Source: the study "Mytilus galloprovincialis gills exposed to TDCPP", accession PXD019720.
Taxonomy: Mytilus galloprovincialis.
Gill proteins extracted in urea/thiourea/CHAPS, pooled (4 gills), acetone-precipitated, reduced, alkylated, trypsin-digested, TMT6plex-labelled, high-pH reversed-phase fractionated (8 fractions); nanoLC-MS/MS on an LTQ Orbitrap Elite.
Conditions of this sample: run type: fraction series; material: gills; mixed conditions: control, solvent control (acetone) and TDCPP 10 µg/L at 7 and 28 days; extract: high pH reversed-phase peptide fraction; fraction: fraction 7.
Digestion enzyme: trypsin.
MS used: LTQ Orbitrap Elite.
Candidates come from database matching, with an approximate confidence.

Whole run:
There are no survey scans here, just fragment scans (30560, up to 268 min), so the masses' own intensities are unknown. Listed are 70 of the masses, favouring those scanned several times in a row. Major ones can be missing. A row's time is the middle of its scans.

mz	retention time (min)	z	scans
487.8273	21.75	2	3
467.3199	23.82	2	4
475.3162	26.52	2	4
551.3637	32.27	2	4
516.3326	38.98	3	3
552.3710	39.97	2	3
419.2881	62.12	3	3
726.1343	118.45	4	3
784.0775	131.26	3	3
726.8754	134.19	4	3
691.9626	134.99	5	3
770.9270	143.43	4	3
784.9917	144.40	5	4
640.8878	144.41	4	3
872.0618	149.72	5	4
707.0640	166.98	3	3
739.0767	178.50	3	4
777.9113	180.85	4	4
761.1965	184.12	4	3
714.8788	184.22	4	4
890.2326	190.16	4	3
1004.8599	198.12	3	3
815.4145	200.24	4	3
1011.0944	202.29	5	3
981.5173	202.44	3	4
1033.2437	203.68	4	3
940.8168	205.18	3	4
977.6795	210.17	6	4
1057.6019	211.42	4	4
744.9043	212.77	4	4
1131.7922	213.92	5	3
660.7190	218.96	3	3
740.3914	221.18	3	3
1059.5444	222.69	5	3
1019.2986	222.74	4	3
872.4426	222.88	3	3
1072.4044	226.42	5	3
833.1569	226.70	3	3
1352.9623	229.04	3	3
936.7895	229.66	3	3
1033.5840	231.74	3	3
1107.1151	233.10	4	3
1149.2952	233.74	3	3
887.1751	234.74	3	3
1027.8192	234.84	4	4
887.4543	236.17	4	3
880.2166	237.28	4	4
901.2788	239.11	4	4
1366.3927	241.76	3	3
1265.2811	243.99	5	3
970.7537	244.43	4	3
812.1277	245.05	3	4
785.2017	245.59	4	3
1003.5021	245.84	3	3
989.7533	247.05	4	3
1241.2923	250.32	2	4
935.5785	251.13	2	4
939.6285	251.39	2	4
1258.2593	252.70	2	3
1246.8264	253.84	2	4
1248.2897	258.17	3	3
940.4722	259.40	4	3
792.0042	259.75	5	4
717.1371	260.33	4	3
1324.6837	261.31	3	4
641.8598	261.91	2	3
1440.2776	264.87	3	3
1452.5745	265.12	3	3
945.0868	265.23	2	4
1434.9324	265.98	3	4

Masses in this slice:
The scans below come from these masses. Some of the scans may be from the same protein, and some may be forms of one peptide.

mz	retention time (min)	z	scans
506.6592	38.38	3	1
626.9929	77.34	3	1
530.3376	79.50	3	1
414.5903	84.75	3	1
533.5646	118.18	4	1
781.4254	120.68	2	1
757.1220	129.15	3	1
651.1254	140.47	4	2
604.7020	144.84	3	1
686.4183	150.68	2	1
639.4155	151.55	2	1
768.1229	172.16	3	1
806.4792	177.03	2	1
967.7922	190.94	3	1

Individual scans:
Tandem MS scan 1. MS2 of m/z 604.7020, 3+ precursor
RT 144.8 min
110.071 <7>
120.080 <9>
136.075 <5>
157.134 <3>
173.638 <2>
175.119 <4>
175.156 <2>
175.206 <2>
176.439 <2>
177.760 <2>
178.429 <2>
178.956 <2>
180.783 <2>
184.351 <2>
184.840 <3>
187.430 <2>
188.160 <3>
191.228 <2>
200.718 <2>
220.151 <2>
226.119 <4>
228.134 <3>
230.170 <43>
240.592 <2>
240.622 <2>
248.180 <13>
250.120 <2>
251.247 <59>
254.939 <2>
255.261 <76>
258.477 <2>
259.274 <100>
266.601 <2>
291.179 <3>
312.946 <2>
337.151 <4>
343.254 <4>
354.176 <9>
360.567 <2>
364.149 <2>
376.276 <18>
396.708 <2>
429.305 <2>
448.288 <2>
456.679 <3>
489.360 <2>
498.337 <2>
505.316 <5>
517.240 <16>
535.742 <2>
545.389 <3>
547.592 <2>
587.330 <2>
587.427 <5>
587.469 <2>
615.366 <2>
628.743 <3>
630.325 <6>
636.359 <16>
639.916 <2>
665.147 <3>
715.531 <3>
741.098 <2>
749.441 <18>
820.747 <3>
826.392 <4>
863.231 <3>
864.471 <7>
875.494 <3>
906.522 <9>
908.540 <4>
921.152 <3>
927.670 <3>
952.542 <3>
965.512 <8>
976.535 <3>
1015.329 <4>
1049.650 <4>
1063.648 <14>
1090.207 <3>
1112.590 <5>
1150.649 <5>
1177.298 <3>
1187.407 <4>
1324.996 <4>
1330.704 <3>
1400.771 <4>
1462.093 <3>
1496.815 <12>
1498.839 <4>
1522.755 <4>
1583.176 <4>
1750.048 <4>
First choice: [+229.1629]-K[+229.1629]LFTDLMEK[+229.1629]
Certainty: 0.99
Source protein: non-specific serine/threonine protein kinase (MGAL_10B022875, A0A8B6FEU8)
Explained peaks:
230.170: whole tag
749.441: y(4)
376.276: y(1)
636.359: y(3)
1063.648: b(5)
120.080: imm. F
965.512: y(6)
864.471: y(5)
505.316: y(2)
1112.590: y(7)
587.427: b(1)

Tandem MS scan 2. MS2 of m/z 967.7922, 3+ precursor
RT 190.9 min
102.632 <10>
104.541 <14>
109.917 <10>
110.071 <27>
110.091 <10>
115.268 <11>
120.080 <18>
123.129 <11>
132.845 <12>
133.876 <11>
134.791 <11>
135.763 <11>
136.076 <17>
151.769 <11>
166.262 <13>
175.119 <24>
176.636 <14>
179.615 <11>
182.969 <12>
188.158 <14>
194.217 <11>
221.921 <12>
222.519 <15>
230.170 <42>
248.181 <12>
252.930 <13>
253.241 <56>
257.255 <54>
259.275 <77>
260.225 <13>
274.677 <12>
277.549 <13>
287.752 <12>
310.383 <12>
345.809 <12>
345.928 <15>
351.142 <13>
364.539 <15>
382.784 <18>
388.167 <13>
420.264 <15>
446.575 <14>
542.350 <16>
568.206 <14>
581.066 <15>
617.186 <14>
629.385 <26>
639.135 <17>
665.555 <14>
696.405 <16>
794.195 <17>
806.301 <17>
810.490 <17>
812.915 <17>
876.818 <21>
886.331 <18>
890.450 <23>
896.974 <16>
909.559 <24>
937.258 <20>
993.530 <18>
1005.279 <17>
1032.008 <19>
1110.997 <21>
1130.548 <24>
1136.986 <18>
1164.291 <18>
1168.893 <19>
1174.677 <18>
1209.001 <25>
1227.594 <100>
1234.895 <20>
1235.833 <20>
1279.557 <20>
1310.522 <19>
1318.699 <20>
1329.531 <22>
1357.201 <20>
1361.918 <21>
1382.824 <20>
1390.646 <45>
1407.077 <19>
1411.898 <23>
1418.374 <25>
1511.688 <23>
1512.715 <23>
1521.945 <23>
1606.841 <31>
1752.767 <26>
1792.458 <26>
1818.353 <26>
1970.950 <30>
First choice: [+229.1629]-AIQSHGGAGLC[+57.0215]DDYPLAMFYSWGR
Certainty: 0.90
Source protein: Acyl-CoA dehydrogenase family member 10 (MGAL_10B045120, A0A8B6H501)
Explained peaks:
1227.594: y(10)
1390.646: y(11)
230.170: whole tag
110.071: imm. H
629.385: b(4)
1130.548: y(9)
175.119: y(1)
1511.688: b(13)
1136.986: y(20) 2+
120.080: imm. F
136.076: imm. Y
542.350: b(3)

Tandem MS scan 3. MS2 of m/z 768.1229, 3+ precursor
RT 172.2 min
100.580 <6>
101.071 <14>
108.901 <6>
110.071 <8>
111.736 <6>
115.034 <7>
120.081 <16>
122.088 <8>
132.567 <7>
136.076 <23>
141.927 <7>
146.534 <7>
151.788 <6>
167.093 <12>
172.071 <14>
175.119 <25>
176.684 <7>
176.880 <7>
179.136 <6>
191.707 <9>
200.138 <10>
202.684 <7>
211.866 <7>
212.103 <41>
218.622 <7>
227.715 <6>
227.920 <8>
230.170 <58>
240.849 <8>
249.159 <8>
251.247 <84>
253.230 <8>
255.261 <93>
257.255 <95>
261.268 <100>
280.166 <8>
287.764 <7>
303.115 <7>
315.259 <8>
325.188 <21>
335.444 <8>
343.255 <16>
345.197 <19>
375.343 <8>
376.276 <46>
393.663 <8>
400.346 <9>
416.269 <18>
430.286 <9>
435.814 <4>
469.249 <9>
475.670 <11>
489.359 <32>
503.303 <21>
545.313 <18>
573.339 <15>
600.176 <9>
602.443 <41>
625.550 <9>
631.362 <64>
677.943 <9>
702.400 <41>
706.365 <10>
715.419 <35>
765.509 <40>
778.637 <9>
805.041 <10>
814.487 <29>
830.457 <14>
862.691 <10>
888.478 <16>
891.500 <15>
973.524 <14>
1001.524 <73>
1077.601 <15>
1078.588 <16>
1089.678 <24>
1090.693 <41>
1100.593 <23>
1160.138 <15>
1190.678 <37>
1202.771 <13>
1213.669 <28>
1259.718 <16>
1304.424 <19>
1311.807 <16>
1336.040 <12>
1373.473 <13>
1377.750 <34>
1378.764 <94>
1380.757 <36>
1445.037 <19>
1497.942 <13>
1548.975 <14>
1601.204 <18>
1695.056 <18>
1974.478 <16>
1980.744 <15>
First choice: [+229.1629]-SVSQAQGNVLPNLYLIK[+229.1629]
Certainty: 0.99
Source protein: THD domain-containing protein (MGAL_10B066337, A0A8B6F0P1)
Explained peaks:
1001.524: b(8)
631.362: b(4)
230.170: whole tag
376.276: y(1)
602.443: y(3)
702.400: b(5)
765.509: y(4)
489.359: y(2)
1213.669: b(10)
1089.678: y(7)
1100.593: b(9)
136.076: imm. Y
325.188: internal LPN
503.303: b(3)
416.269: b(2)
973.524: a(8)
830.457: b(6)
101.071: imm. Q
1202.771: y(8)

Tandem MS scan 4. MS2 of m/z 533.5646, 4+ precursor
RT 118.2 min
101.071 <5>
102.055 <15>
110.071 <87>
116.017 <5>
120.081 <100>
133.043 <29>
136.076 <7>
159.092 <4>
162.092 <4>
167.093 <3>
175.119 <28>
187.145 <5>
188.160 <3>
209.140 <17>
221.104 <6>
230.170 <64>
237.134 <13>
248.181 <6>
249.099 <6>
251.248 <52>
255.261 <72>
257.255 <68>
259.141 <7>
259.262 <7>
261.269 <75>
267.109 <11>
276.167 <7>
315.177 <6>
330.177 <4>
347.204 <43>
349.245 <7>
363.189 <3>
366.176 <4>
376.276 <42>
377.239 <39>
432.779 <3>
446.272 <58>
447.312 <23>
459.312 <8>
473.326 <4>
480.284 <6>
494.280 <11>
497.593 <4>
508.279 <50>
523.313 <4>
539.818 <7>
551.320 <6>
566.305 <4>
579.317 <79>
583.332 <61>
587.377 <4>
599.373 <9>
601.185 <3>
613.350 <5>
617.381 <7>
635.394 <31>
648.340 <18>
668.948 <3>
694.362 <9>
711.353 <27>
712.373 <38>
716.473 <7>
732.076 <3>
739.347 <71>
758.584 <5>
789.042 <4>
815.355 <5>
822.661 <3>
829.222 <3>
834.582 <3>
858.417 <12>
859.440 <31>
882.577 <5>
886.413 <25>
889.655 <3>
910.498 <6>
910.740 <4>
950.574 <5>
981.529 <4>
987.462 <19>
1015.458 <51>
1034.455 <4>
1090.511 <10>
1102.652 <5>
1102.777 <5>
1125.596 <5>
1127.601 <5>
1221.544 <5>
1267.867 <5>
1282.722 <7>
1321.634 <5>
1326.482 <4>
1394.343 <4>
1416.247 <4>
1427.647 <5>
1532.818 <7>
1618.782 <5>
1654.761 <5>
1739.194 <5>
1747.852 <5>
First choice: [+229.1629]-K[+229.1629]EFSQFGTITSAK[+229.1629]
Certainty: 0.90
Source protein: Polyadenylate-binding protein (MGAL_10B050146, A0A8B6FFL0)
Explained peaks:
120.081: imm. F
230.170: whole tag
376.276: y(1)
635.394: y(4)
447.312: y(2)
102.055: imm. E
1282.722: b(7)
539.818: b(5) 2+
716.473: b(2)
617.381: y(4)-H2O
613.350: b(6) 2+
101.071: imm. Q
950.574: b(4)

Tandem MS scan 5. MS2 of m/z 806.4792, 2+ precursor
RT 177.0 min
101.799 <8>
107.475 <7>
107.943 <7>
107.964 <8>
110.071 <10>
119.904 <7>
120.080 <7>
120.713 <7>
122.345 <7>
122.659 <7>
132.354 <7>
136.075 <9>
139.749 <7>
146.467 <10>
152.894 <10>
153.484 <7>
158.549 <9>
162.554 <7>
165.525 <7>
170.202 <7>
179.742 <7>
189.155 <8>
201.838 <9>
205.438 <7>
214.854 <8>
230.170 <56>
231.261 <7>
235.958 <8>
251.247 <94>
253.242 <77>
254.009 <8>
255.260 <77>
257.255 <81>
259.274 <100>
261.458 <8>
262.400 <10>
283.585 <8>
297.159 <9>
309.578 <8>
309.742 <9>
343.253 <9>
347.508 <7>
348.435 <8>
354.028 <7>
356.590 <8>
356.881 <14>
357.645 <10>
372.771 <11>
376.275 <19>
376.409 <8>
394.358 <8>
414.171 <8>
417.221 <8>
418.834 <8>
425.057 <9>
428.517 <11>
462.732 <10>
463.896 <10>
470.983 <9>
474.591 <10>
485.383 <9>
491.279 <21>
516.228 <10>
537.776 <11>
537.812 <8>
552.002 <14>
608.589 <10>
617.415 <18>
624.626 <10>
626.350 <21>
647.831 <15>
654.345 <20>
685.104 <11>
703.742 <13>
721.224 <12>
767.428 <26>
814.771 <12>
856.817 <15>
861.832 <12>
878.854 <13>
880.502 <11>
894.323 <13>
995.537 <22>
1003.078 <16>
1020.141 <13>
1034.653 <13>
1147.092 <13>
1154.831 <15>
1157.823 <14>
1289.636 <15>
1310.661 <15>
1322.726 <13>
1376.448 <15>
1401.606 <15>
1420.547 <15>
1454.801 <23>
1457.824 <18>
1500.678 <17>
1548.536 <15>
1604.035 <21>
First choice: [+229.1629]-FNYLLDQIK[+229.1629]
Certainty: 0.90
Source protein: Dynein heavy chain tail domain-containing protein (MGAL_10B018275, A0A8B6FLH4)
Explained peaks:
230.170: whole tag
767.428: b(4)
995.537: b(6)
626.350: a(3)
491.279: b(2)
654.345: b(3)
376.275: y(1)
617.415: y(3)
880.502: b(5)
136.075: imm. Y
120.080: imm. F

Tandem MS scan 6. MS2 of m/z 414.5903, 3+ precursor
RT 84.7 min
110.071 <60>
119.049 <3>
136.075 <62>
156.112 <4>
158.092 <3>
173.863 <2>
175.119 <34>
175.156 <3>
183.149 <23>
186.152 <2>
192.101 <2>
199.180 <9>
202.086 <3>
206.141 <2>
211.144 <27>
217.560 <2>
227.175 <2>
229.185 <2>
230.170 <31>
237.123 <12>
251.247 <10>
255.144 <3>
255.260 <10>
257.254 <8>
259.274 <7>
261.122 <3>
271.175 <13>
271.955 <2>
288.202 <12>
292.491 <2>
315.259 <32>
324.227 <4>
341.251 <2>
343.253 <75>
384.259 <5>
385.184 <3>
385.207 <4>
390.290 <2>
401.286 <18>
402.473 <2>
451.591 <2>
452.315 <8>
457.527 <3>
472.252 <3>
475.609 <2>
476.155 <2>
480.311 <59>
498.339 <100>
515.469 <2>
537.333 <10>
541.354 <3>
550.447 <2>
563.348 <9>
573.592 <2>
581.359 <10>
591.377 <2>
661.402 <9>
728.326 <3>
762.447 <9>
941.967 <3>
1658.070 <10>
First choice: [+229.1629]-IHTYPLIR
Certainty: 0.99
Source protein: Dynein light chain (MGAL_10B041678, A0A8B6BWM0)
Explained peaks:
498.339: y(4)
343.253: b(1)
136.075: imm. Y
110.071: imm. H
480.311: b(2)
175.119: y(1)
315.259: a(1)
230.170: whole tag
211.144: internal PL
183.149: internal PL-CO
401.286: y(3)
271.175: y(2)-NH3
288.202: y(2)
581.359: b(3)
661.402: y(5)
563.348: b(3)-H2O
762.447: y(6)
199.180: internal LI-CO
452.315: a(2)
384.259: y(3)-NH3
324.227: internal PLI
158.092: y(1)-NH3
261.122: internal YP
227.175: internal LI

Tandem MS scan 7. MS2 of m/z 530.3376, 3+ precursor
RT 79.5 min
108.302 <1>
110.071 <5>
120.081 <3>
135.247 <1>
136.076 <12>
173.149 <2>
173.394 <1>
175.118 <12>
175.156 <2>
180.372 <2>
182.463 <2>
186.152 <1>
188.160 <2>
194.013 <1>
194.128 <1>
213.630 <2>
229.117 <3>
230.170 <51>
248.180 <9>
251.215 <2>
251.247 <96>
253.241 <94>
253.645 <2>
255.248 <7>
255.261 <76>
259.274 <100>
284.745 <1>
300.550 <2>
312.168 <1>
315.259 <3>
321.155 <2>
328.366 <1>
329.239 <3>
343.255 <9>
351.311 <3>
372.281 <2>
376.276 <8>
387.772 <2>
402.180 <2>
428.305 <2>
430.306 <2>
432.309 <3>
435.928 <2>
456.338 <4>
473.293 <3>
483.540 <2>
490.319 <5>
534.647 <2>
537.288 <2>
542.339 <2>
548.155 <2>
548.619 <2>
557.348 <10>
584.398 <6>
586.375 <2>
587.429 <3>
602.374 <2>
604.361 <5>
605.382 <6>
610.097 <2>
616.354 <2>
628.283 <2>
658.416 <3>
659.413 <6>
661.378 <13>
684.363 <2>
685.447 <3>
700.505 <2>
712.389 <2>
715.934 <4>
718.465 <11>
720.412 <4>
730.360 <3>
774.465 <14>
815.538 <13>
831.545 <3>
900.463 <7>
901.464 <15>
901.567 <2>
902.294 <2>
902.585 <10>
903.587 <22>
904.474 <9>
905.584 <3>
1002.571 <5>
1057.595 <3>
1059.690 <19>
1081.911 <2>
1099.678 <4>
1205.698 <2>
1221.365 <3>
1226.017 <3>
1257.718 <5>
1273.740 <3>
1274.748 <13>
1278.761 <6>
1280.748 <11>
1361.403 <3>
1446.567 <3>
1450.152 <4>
First choice: [+229.1629]-K[+229.1629]LDIGNNK[+229.1629]
Certainty: 0.90
Source protein: CCDC81 HU domain-containing protein (MGAL_10B071219, A0A8B6FUQ9)
Explained peaks:
230.170: whole tag
774.465: y(5)
815.538: b(3)
661.378: y(4)
376.276: y(1)
490.319: y(2)
1002.571: y(7)
604.361: y(3)
1099.678: b(6)
587.429: b(1)
473.293: y(2)-NH3
700.505: b(2)

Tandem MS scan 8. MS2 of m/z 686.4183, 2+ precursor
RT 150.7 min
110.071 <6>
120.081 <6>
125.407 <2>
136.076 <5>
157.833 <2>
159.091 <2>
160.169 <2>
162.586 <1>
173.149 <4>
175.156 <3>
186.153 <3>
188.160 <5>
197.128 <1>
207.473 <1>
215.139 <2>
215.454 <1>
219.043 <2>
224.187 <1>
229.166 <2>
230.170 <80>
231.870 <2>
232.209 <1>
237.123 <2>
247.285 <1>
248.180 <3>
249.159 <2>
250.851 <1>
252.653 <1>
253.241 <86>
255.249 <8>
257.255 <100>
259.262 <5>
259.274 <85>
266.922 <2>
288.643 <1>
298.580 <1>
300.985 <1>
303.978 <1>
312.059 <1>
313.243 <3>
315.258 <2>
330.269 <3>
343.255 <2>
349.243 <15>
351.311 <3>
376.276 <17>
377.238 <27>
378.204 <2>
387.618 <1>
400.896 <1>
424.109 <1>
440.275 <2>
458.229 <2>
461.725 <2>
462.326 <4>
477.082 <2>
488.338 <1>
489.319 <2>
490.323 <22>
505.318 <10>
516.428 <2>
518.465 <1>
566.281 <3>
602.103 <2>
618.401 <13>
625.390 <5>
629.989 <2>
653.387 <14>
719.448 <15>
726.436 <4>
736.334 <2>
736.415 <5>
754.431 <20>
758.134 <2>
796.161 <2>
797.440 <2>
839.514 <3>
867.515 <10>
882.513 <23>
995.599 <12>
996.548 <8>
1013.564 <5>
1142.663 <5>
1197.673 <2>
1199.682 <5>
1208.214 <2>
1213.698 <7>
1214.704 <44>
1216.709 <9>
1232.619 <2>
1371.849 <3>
First choice: [+229.1629]-FLYTLEK[+229.1629]
Certainty: 0.99
Source protein: Dynein heavy chain tail domain-containing protein (MGAL_10B018275, A0A8B6FLH4)
Explained peaks:
230.170: whole tag
377.238: b(1)
882.513: y(5)
490.323: b(2)
754.431: b(4)
376.276: y(1)
719.448: y(4)
349.243: a(1)
653.387: b(3)
618.401: y(3)
995.599: y(6)
867.515: b(5)
505.318: y(2)
996.548: b(6)
120.081: imm. F
625.390: a(3)
136.076: imm. Y
736.415: b(4)-H2O
462.326: a(2)
726.436: a(4)
378.204: internal LYT

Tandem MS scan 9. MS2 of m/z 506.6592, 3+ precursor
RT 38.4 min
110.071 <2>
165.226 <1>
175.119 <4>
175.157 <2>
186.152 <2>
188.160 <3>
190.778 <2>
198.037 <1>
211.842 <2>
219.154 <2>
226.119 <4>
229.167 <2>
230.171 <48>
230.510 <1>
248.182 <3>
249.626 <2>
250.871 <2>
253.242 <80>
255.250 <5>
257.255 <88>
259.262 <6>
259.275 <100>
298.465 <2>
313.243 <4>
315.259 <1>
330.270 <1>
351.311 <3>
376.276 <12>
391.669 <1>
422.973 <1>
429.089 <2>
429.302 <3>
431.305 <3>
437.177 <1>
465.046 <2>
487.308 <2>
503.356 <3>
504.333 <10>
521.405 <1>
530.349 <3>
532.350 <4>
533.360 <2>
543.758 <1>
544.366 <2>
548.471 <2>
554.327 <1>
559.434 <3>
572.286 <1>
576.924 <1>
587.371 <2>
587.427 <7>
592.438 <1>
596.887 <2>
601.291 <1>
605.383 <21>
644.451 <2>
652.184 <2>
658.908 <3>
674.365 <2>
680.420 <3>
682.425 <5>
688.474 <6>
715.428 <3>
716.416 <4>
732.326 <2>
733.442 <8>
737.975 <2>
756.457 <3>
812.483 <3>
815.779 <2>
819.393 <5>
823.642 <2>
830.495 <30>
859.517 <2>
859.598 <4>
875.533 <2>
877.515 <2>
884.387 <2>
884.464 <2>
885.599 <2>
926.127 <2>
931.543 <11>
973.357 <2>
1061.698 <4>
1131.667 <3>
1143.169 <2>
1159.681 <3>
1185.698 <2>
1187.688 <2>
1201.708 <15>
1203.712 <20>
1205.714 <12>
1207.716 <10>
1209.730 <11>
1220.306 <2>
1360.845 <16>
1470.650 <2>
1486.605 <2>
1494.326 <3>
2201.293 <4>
First choice: [+229.1629]-K[+229.1629]TPQTQK[+229.1629]
Certainty: 0.99
Source protein: TFIIS N-terminal domain-containing protein (MGAL_10B046391, A0A8B6EA61)
Explained peaks:
230.171: whole tag
830.495: y(5)
605.383: y(3)
376.276: y(1)
931.543: y(6)
504.333: y(2)
733.442: y(4)
587.427: b(1)
688.474: b(2)
716.416: y(4)-NH3
559.434: a(1)
715.428: y(4)-H2O
812.483: y(5)-H2O
587.371: y(3)-H2O
487.308: y(2)-NH3

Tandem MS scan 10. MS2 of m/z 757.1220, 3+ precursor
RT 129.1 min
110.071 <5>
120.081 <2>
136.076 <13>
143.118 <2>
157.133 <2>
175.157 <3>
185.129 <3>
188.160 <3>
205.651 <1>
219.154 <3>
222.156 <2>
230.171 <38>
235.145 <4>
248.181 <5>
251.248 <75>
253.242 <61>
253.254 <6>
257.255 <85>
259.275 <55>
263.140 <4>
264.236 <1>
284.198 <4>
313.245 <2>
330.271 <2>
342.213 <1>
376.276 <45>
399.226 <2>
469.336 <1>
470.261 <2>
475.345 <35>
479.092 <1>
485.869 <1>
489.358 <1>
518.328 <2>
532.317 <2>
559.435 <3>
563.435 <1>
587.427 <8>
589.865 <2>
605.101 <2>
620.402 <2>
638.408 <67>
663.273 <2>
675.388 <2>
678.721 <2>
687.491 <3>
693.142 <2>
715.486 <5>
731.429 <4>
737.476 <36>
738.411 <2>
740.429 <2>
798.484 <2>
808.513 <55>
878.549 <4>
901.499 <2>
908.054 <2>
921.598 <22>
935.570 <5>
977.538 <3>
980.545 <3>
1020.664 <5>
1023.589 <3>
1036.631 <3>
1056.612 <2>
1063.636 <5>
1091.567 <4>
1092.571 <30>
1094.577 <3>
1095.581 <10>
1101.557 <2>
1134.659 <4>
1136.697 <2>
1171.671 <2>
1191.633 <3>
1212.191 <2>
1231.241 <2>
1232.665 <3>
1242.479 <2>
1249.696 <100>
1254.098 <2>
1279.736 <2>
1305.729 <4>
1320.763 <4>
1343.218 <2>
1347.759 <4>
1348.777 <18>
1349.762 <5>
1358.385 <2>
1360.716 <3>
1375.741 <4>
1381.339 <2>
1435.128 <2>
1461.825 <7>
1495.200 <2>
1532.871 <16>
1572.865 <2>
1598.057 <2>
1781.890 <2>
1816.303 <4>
First choice: [+229.1629]-K[+229.1629]QYGQADVLAVYVK[+229.1629]
Certainty: 0.99
Source protein: Uncharacterized protein (MGAL_10B057428, A0A8B6DPA5)
Explained peaks:
1249.696: b(7)
638.408: y(3)
808.513: y(5)
376.276: y(1)
230.171: whole tag
737.476: y(4)
475.345: y(2)
921.598: y(6)
1348.777: b(8)
1532.871: b(10)
136.076: imm. Y
587.427: b(1)
1063.636: b(5)
715.486: b(2)
1020.664: y(7)
935.570: b(4)
263.140: internal VY
731.429: b(9) 2+
1134.659: b(6)
1320.763: a(8)
284.198: internal VLA
878.549: b(3)
235.145: internal VY-CO
185.129: internal LA
687.491: a(2)
559.435: a(1)
1232.665: b(7)-NH3
157.133: internal LA-CO
620.402: y(3)-H2O
399.226: internal ADVL
532.317: b(5) 2+

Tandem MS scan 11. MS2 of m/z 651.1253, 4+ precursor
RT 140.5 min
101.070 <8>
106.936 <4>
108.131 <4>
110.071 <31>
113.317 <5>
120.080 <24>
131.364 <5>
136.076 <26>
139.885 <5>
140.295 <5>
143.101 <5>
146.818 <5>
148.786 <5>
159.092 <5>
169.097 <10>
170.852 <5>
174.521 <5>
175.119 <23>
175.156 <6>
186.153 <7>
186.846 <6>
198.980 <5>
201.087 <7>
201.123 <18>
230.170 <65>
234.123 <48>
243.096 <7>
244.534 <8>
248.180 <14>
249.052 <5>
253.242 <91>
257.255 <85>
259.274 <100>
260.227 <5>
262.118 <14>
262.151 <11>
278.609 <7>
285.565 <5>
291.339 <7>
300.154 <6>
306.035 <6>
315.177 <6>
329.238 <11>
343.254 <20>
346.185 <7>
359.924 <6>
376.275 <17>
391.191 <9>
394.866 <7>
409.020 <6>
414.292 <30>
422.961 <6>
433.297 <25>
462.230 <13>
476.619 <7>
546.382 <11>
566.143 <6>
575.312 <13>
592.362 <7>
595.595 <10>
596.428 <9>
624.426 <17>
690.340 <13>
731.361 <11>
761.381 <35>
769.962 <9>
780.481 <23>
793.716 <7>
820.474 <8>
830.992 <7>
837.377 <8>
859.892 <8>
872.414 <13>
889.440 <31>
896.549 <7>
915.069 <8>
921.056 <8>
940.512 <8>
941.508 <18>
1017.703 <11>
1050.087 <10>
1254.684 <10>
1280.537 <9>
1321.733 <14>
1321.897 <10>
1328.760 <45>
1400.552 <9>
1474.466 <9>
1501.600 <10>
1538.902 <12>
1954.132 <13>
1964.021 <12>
First choice: [+229.1629]-VAFGK[+229.1629]PLAAQGTIQADIAESR
Certainty: 0.90
Source protein: Acyl-CoA dehydrogenase family member 10 (MGAL_10B045120, A0A8B6H501)
Explained peaks:
230.170: whole tag
761.381: y(7)
889.440: y(8)
120.080: imm. F
175.119: y(1)
575.312: y(5)
690.340: y(6)
872.414: y(8)-NH3
462.230: y(4)
262.151: y(2)
329.238: b(1)
391.191: y(3)
101.070: imm. Q
921.056: b(14) 2+

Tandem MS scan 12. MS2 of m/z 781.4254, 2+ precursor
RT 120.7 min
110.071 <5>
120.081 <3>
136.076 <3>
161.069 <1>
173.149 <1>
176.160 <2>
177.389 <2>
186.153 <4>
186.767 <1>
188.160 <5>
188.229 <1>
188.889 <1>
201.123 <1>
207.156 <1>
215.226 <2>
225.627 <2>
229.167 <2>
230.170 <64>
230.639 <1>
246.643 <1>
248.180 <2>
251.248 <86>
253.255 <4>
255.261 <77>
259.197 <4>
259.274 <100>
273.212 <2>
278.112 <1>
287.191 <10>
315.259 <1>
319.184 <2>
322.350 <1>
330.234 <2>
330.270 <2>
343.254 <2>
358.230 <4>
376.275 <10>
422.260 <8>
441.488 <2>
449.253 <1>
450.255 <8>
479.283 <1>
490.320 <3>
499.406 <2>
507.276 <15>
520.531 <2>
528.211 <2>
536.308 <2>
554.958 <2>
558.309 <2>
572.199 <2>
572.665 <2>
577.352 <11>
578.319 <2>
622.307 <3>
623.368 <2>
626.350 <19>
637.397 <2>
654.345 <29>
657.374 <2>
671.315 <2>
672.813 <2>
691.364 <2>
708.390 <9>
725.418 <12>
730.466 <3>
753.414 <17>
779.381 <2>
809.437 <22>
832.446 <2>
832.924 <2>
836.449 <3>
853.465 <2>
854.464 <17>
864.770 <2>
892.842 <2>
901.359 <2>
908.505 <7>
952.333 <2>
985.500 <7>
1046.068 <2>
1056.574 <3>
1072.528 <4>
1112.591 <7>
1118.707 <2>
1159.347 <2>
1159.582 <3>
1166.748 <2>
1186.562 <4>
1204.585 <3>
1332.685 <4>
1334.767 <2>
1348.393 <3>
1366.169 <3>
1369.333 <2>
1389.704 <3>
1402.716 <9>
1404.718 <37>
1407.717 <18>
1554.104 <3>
First choice: [+229.1629]-GYGFVTMSNK[+229.1629]
Certainty: 0.99
Source protein: RRM domain-containing protein (MGAL_10B021786, A0A8B6DGQ5)
Explained peaks:
230.170: whole tag
654.345: b(4)
809.437: y(5)
626.350: a(4)
753.414: b(5)
854.464: b(6)
507.276: b(3)
725.418: a(5)
577.352: y(3)
376.275: y(1)
287.191: b(1)
708.390: y(4)
422.260: a(2)
450.255: b(2)
908.505: y(6)
985.500: b(7)
1112.591: y(8)
1186.562: b(9)
259.197: a(1)
1072.528: b(8)
136.076: imm. Y
836.449: b(6)-H2O
490.320: y(2)
120.081: imm. F
691.364: y(4)-NH3
479.283: a(3)

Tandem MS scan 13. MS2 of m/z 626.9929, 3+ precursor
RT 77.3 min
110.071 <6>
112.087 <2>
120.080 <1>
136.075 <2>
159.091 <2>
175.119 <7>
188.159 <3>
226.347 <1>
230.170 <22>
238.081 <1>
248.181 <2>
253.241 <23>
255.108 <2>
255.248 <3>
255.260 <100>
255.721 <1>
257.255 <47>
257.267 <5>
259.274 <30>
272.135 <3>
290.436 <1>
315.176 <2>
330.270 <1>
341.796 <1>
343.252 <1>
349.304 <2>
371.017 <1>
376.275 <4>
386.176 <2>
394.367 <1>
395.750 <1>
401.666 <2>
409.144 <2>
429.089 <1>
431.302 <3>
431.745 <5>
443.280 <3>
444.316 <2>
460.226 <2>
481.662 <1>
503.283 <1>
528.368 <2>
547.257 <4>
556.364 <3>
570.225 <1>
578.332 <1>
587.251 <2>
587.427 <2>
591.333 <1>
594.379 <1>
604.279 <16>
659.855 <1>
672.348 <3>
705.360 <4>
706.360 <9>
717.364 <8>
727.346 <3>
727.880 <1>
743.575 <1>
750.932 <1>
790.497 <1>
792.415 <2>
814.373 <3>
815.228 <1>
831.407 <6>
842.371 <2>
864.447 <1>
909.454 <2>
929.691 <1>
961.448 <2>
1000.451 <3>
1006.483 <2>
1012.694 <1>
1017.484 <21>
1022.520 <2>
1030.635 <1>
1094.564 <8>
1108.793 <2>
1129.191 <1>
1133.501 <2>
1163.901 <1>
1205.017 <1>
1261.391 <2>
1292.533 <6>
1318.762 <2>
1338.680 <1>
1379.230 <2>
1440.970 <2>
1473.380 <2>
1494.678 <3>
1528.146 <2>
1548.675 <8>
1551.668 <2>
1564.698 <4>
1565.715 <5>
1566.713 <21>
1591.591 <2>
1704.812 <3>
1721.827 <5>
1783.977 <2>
First choice: [+229.1629]-K[+229.1629]C[+57.0215]DWNLGSGNNR
Certainty: 0.99
Source protein: Uncharacterized protein (MGAL_10B077658, A0A8B6E5V0)
Explained peaks:
230.170: whole tag
1017.484: y(9)
604.279: y(6)
717.364: y(7)
175.119: y(1)
831.407: y(8)
1292.533: y(11)
431.745: b(3) 2+
547.257: y(5)
272.135: y(2)-NH3
814.373: y(8)-NH3
1000.451: y(9)-NH3
587.427: b(1)
460.226: y(4)
386.176: y(3)-NH3
587.251: y(6)-NH3
112.087: imm. R-NH3
159.091: imm. W

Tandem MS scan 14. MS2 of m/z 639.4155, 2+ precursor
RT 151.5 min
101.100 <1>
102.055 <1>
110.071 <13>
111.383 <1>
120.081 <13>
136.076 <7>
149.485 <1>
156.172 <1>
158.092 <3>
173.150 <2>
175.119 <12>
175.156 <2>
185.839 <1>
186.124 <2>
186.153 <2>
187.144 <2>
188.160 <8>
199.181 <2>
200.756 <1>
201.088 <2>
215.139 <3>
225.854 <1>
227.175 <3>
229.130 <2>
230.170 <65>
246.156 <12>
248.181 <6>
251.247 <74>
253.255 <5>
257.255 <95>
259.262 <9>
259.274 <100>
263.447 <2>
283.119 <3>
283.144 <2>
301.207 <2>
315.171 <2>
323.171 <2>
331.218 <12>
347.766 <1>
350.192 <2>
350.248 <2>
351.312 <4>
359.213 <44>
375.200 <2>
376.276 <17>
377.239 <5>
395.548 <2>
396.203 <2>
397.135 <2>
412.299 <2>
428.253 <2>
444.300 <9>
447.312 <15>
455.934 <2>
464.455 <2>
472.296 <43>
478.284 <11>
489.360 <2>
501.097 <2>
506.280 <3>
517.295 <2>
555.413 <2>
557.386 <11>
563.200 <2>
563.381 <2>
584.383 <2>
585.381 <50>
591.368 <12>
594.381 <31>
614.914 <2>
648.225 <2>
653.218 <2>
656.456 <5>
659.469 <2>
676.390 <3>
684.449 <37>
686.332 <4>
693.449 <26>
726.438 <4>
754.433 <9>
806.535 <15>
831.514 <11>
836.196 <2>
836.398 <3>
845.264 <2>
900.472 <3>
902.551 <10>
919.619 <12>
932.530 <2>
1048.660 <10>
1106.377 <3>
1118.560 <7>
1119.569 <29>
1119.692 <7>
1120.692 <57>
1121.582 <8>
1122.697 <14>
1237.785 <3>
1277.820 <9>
First choice: [+229.1629]-ELLVFAK[+229.1629]
Certainty: 0.99
Source protein: Protein glucosyltransferase (MGAL_10B071040, A0A8B6G5B1)
Explained peaks:
230.170: whole tag
585.381: b(3)
359.213: b(1)
472.296: b(2)
684.449: b(4)
594.381: y(3)
693.449: y(4)
376.276: y(1)
447.312: y(2)
806.535: y(5)
120.081: imm. F
331.218: a(1)
919.619: y(6)
831.514: b(5)
557.386: a(3)
902.551: b(6)
444.300: a(2)
1277.820: prec
656.456: a(4)
102.055: imm. E

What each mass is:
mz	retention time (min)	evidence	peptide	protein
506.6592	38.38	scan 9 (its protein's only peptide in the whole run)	[+229.1629]-K[+229.1629]TPQTQK[+229.1629]	TFIIS N-terminal domain-containing protein (A0A8B6EA61) (rests on one peptide)
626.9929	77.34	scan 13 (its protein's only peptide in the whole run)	[+229.1629]-K[+229.1629]C[+57.0215]DWNLGSGNNR	Uncharacterized protein (A0A8B6E5V0) (rests on one peptide)
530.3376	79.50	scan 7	[+229.1629]-K[+229.1629]LDIGNNK[+229.1629]	CCDC81 HU domain-containing protein (A0A8B6FUQ9)
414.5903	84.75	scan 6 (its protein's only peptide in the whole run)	[+229.1629]-IHTYPLIR	Dynein light chain (A0A8B6BWM0) (rests on one peptide)
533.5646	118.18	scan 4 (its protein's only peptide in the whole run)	[+229.1629]-K[+229.1629]EFSQFGTITSAK[+229.1629]	Polyadenylate-binding protein (A0A8B6FFL0) (rests on one peptide)
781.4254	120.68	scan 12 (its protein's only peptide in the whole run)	[+229.1629]-GYGFVTMSNK[+229.1629]	RRM domain-containing protein (A0A8B6DGQ5) (rests on one peptide)
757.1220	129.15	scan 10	[+229.1629]-K[+229.1629]QYGQADVLAVYVK[+229.1629]	Uncharacterized protein (A0A8B6DPA5)
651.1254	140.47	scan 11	[+229.1629]-VAFGK[+229.1629]PLAAQGTIQADIAESR	Acyl-CoA dehydrogenase family member 10 (A0A8B6H501)
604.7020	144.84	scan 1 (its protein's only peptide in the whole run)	[+229.1629]-K[+229.1629]LFTDLMEK[+229.1629]	non-specific serine/threonine protein kinase (A0A8B6FEU8) (rests on one peptide)
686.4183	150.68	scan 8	[+229.1629]-FLYTLEK[+229.1629]	Dynein heavy chain tail domain-containing protein (A0A8B6FLH4)
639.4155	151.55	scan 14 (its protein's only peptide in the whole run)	[+229.1629]-ELLVFAK[+229.1629]	Protein glucosyltransferase (A0A8B6G5B1) (rests on one peptide)
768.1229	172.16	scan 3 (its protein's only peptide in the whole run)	[+229.1629]-SVSQAQGNVLPNLYLIK[+229.1629]	THD domain-containing protein (A0A8B6F0P1) (rests on one peptide)
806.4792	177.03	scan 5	[+229.1629]-FNYLLDQIK[+229.1629]	Dynein heavy chain tail domain-containing protein (A0A8B6FLH4)
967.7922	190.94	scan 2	[+229.1629]-AIQSHGGAGLC[+57.0215]DDYPLAMFYSWGR	Acyl-CoA dehydrogenase family member 10 (A0A8B6H501)

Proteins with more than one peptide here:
- Scans 2 and 11: 2 peptides of Acyl-CoA dehydrogenase family member 10 (MGAL_10B045120, A0A8B6H501). These scans cover residues 316-336 and 383-406 of its 471 residues.
- Scans 5 and 8: 2 peptides of Dynein heavy chain tail domain-containing protein (MGAL_10B018275, A0A8B6FLH4). These scans cover residues 327-335 and 377-383 of its 420 residues.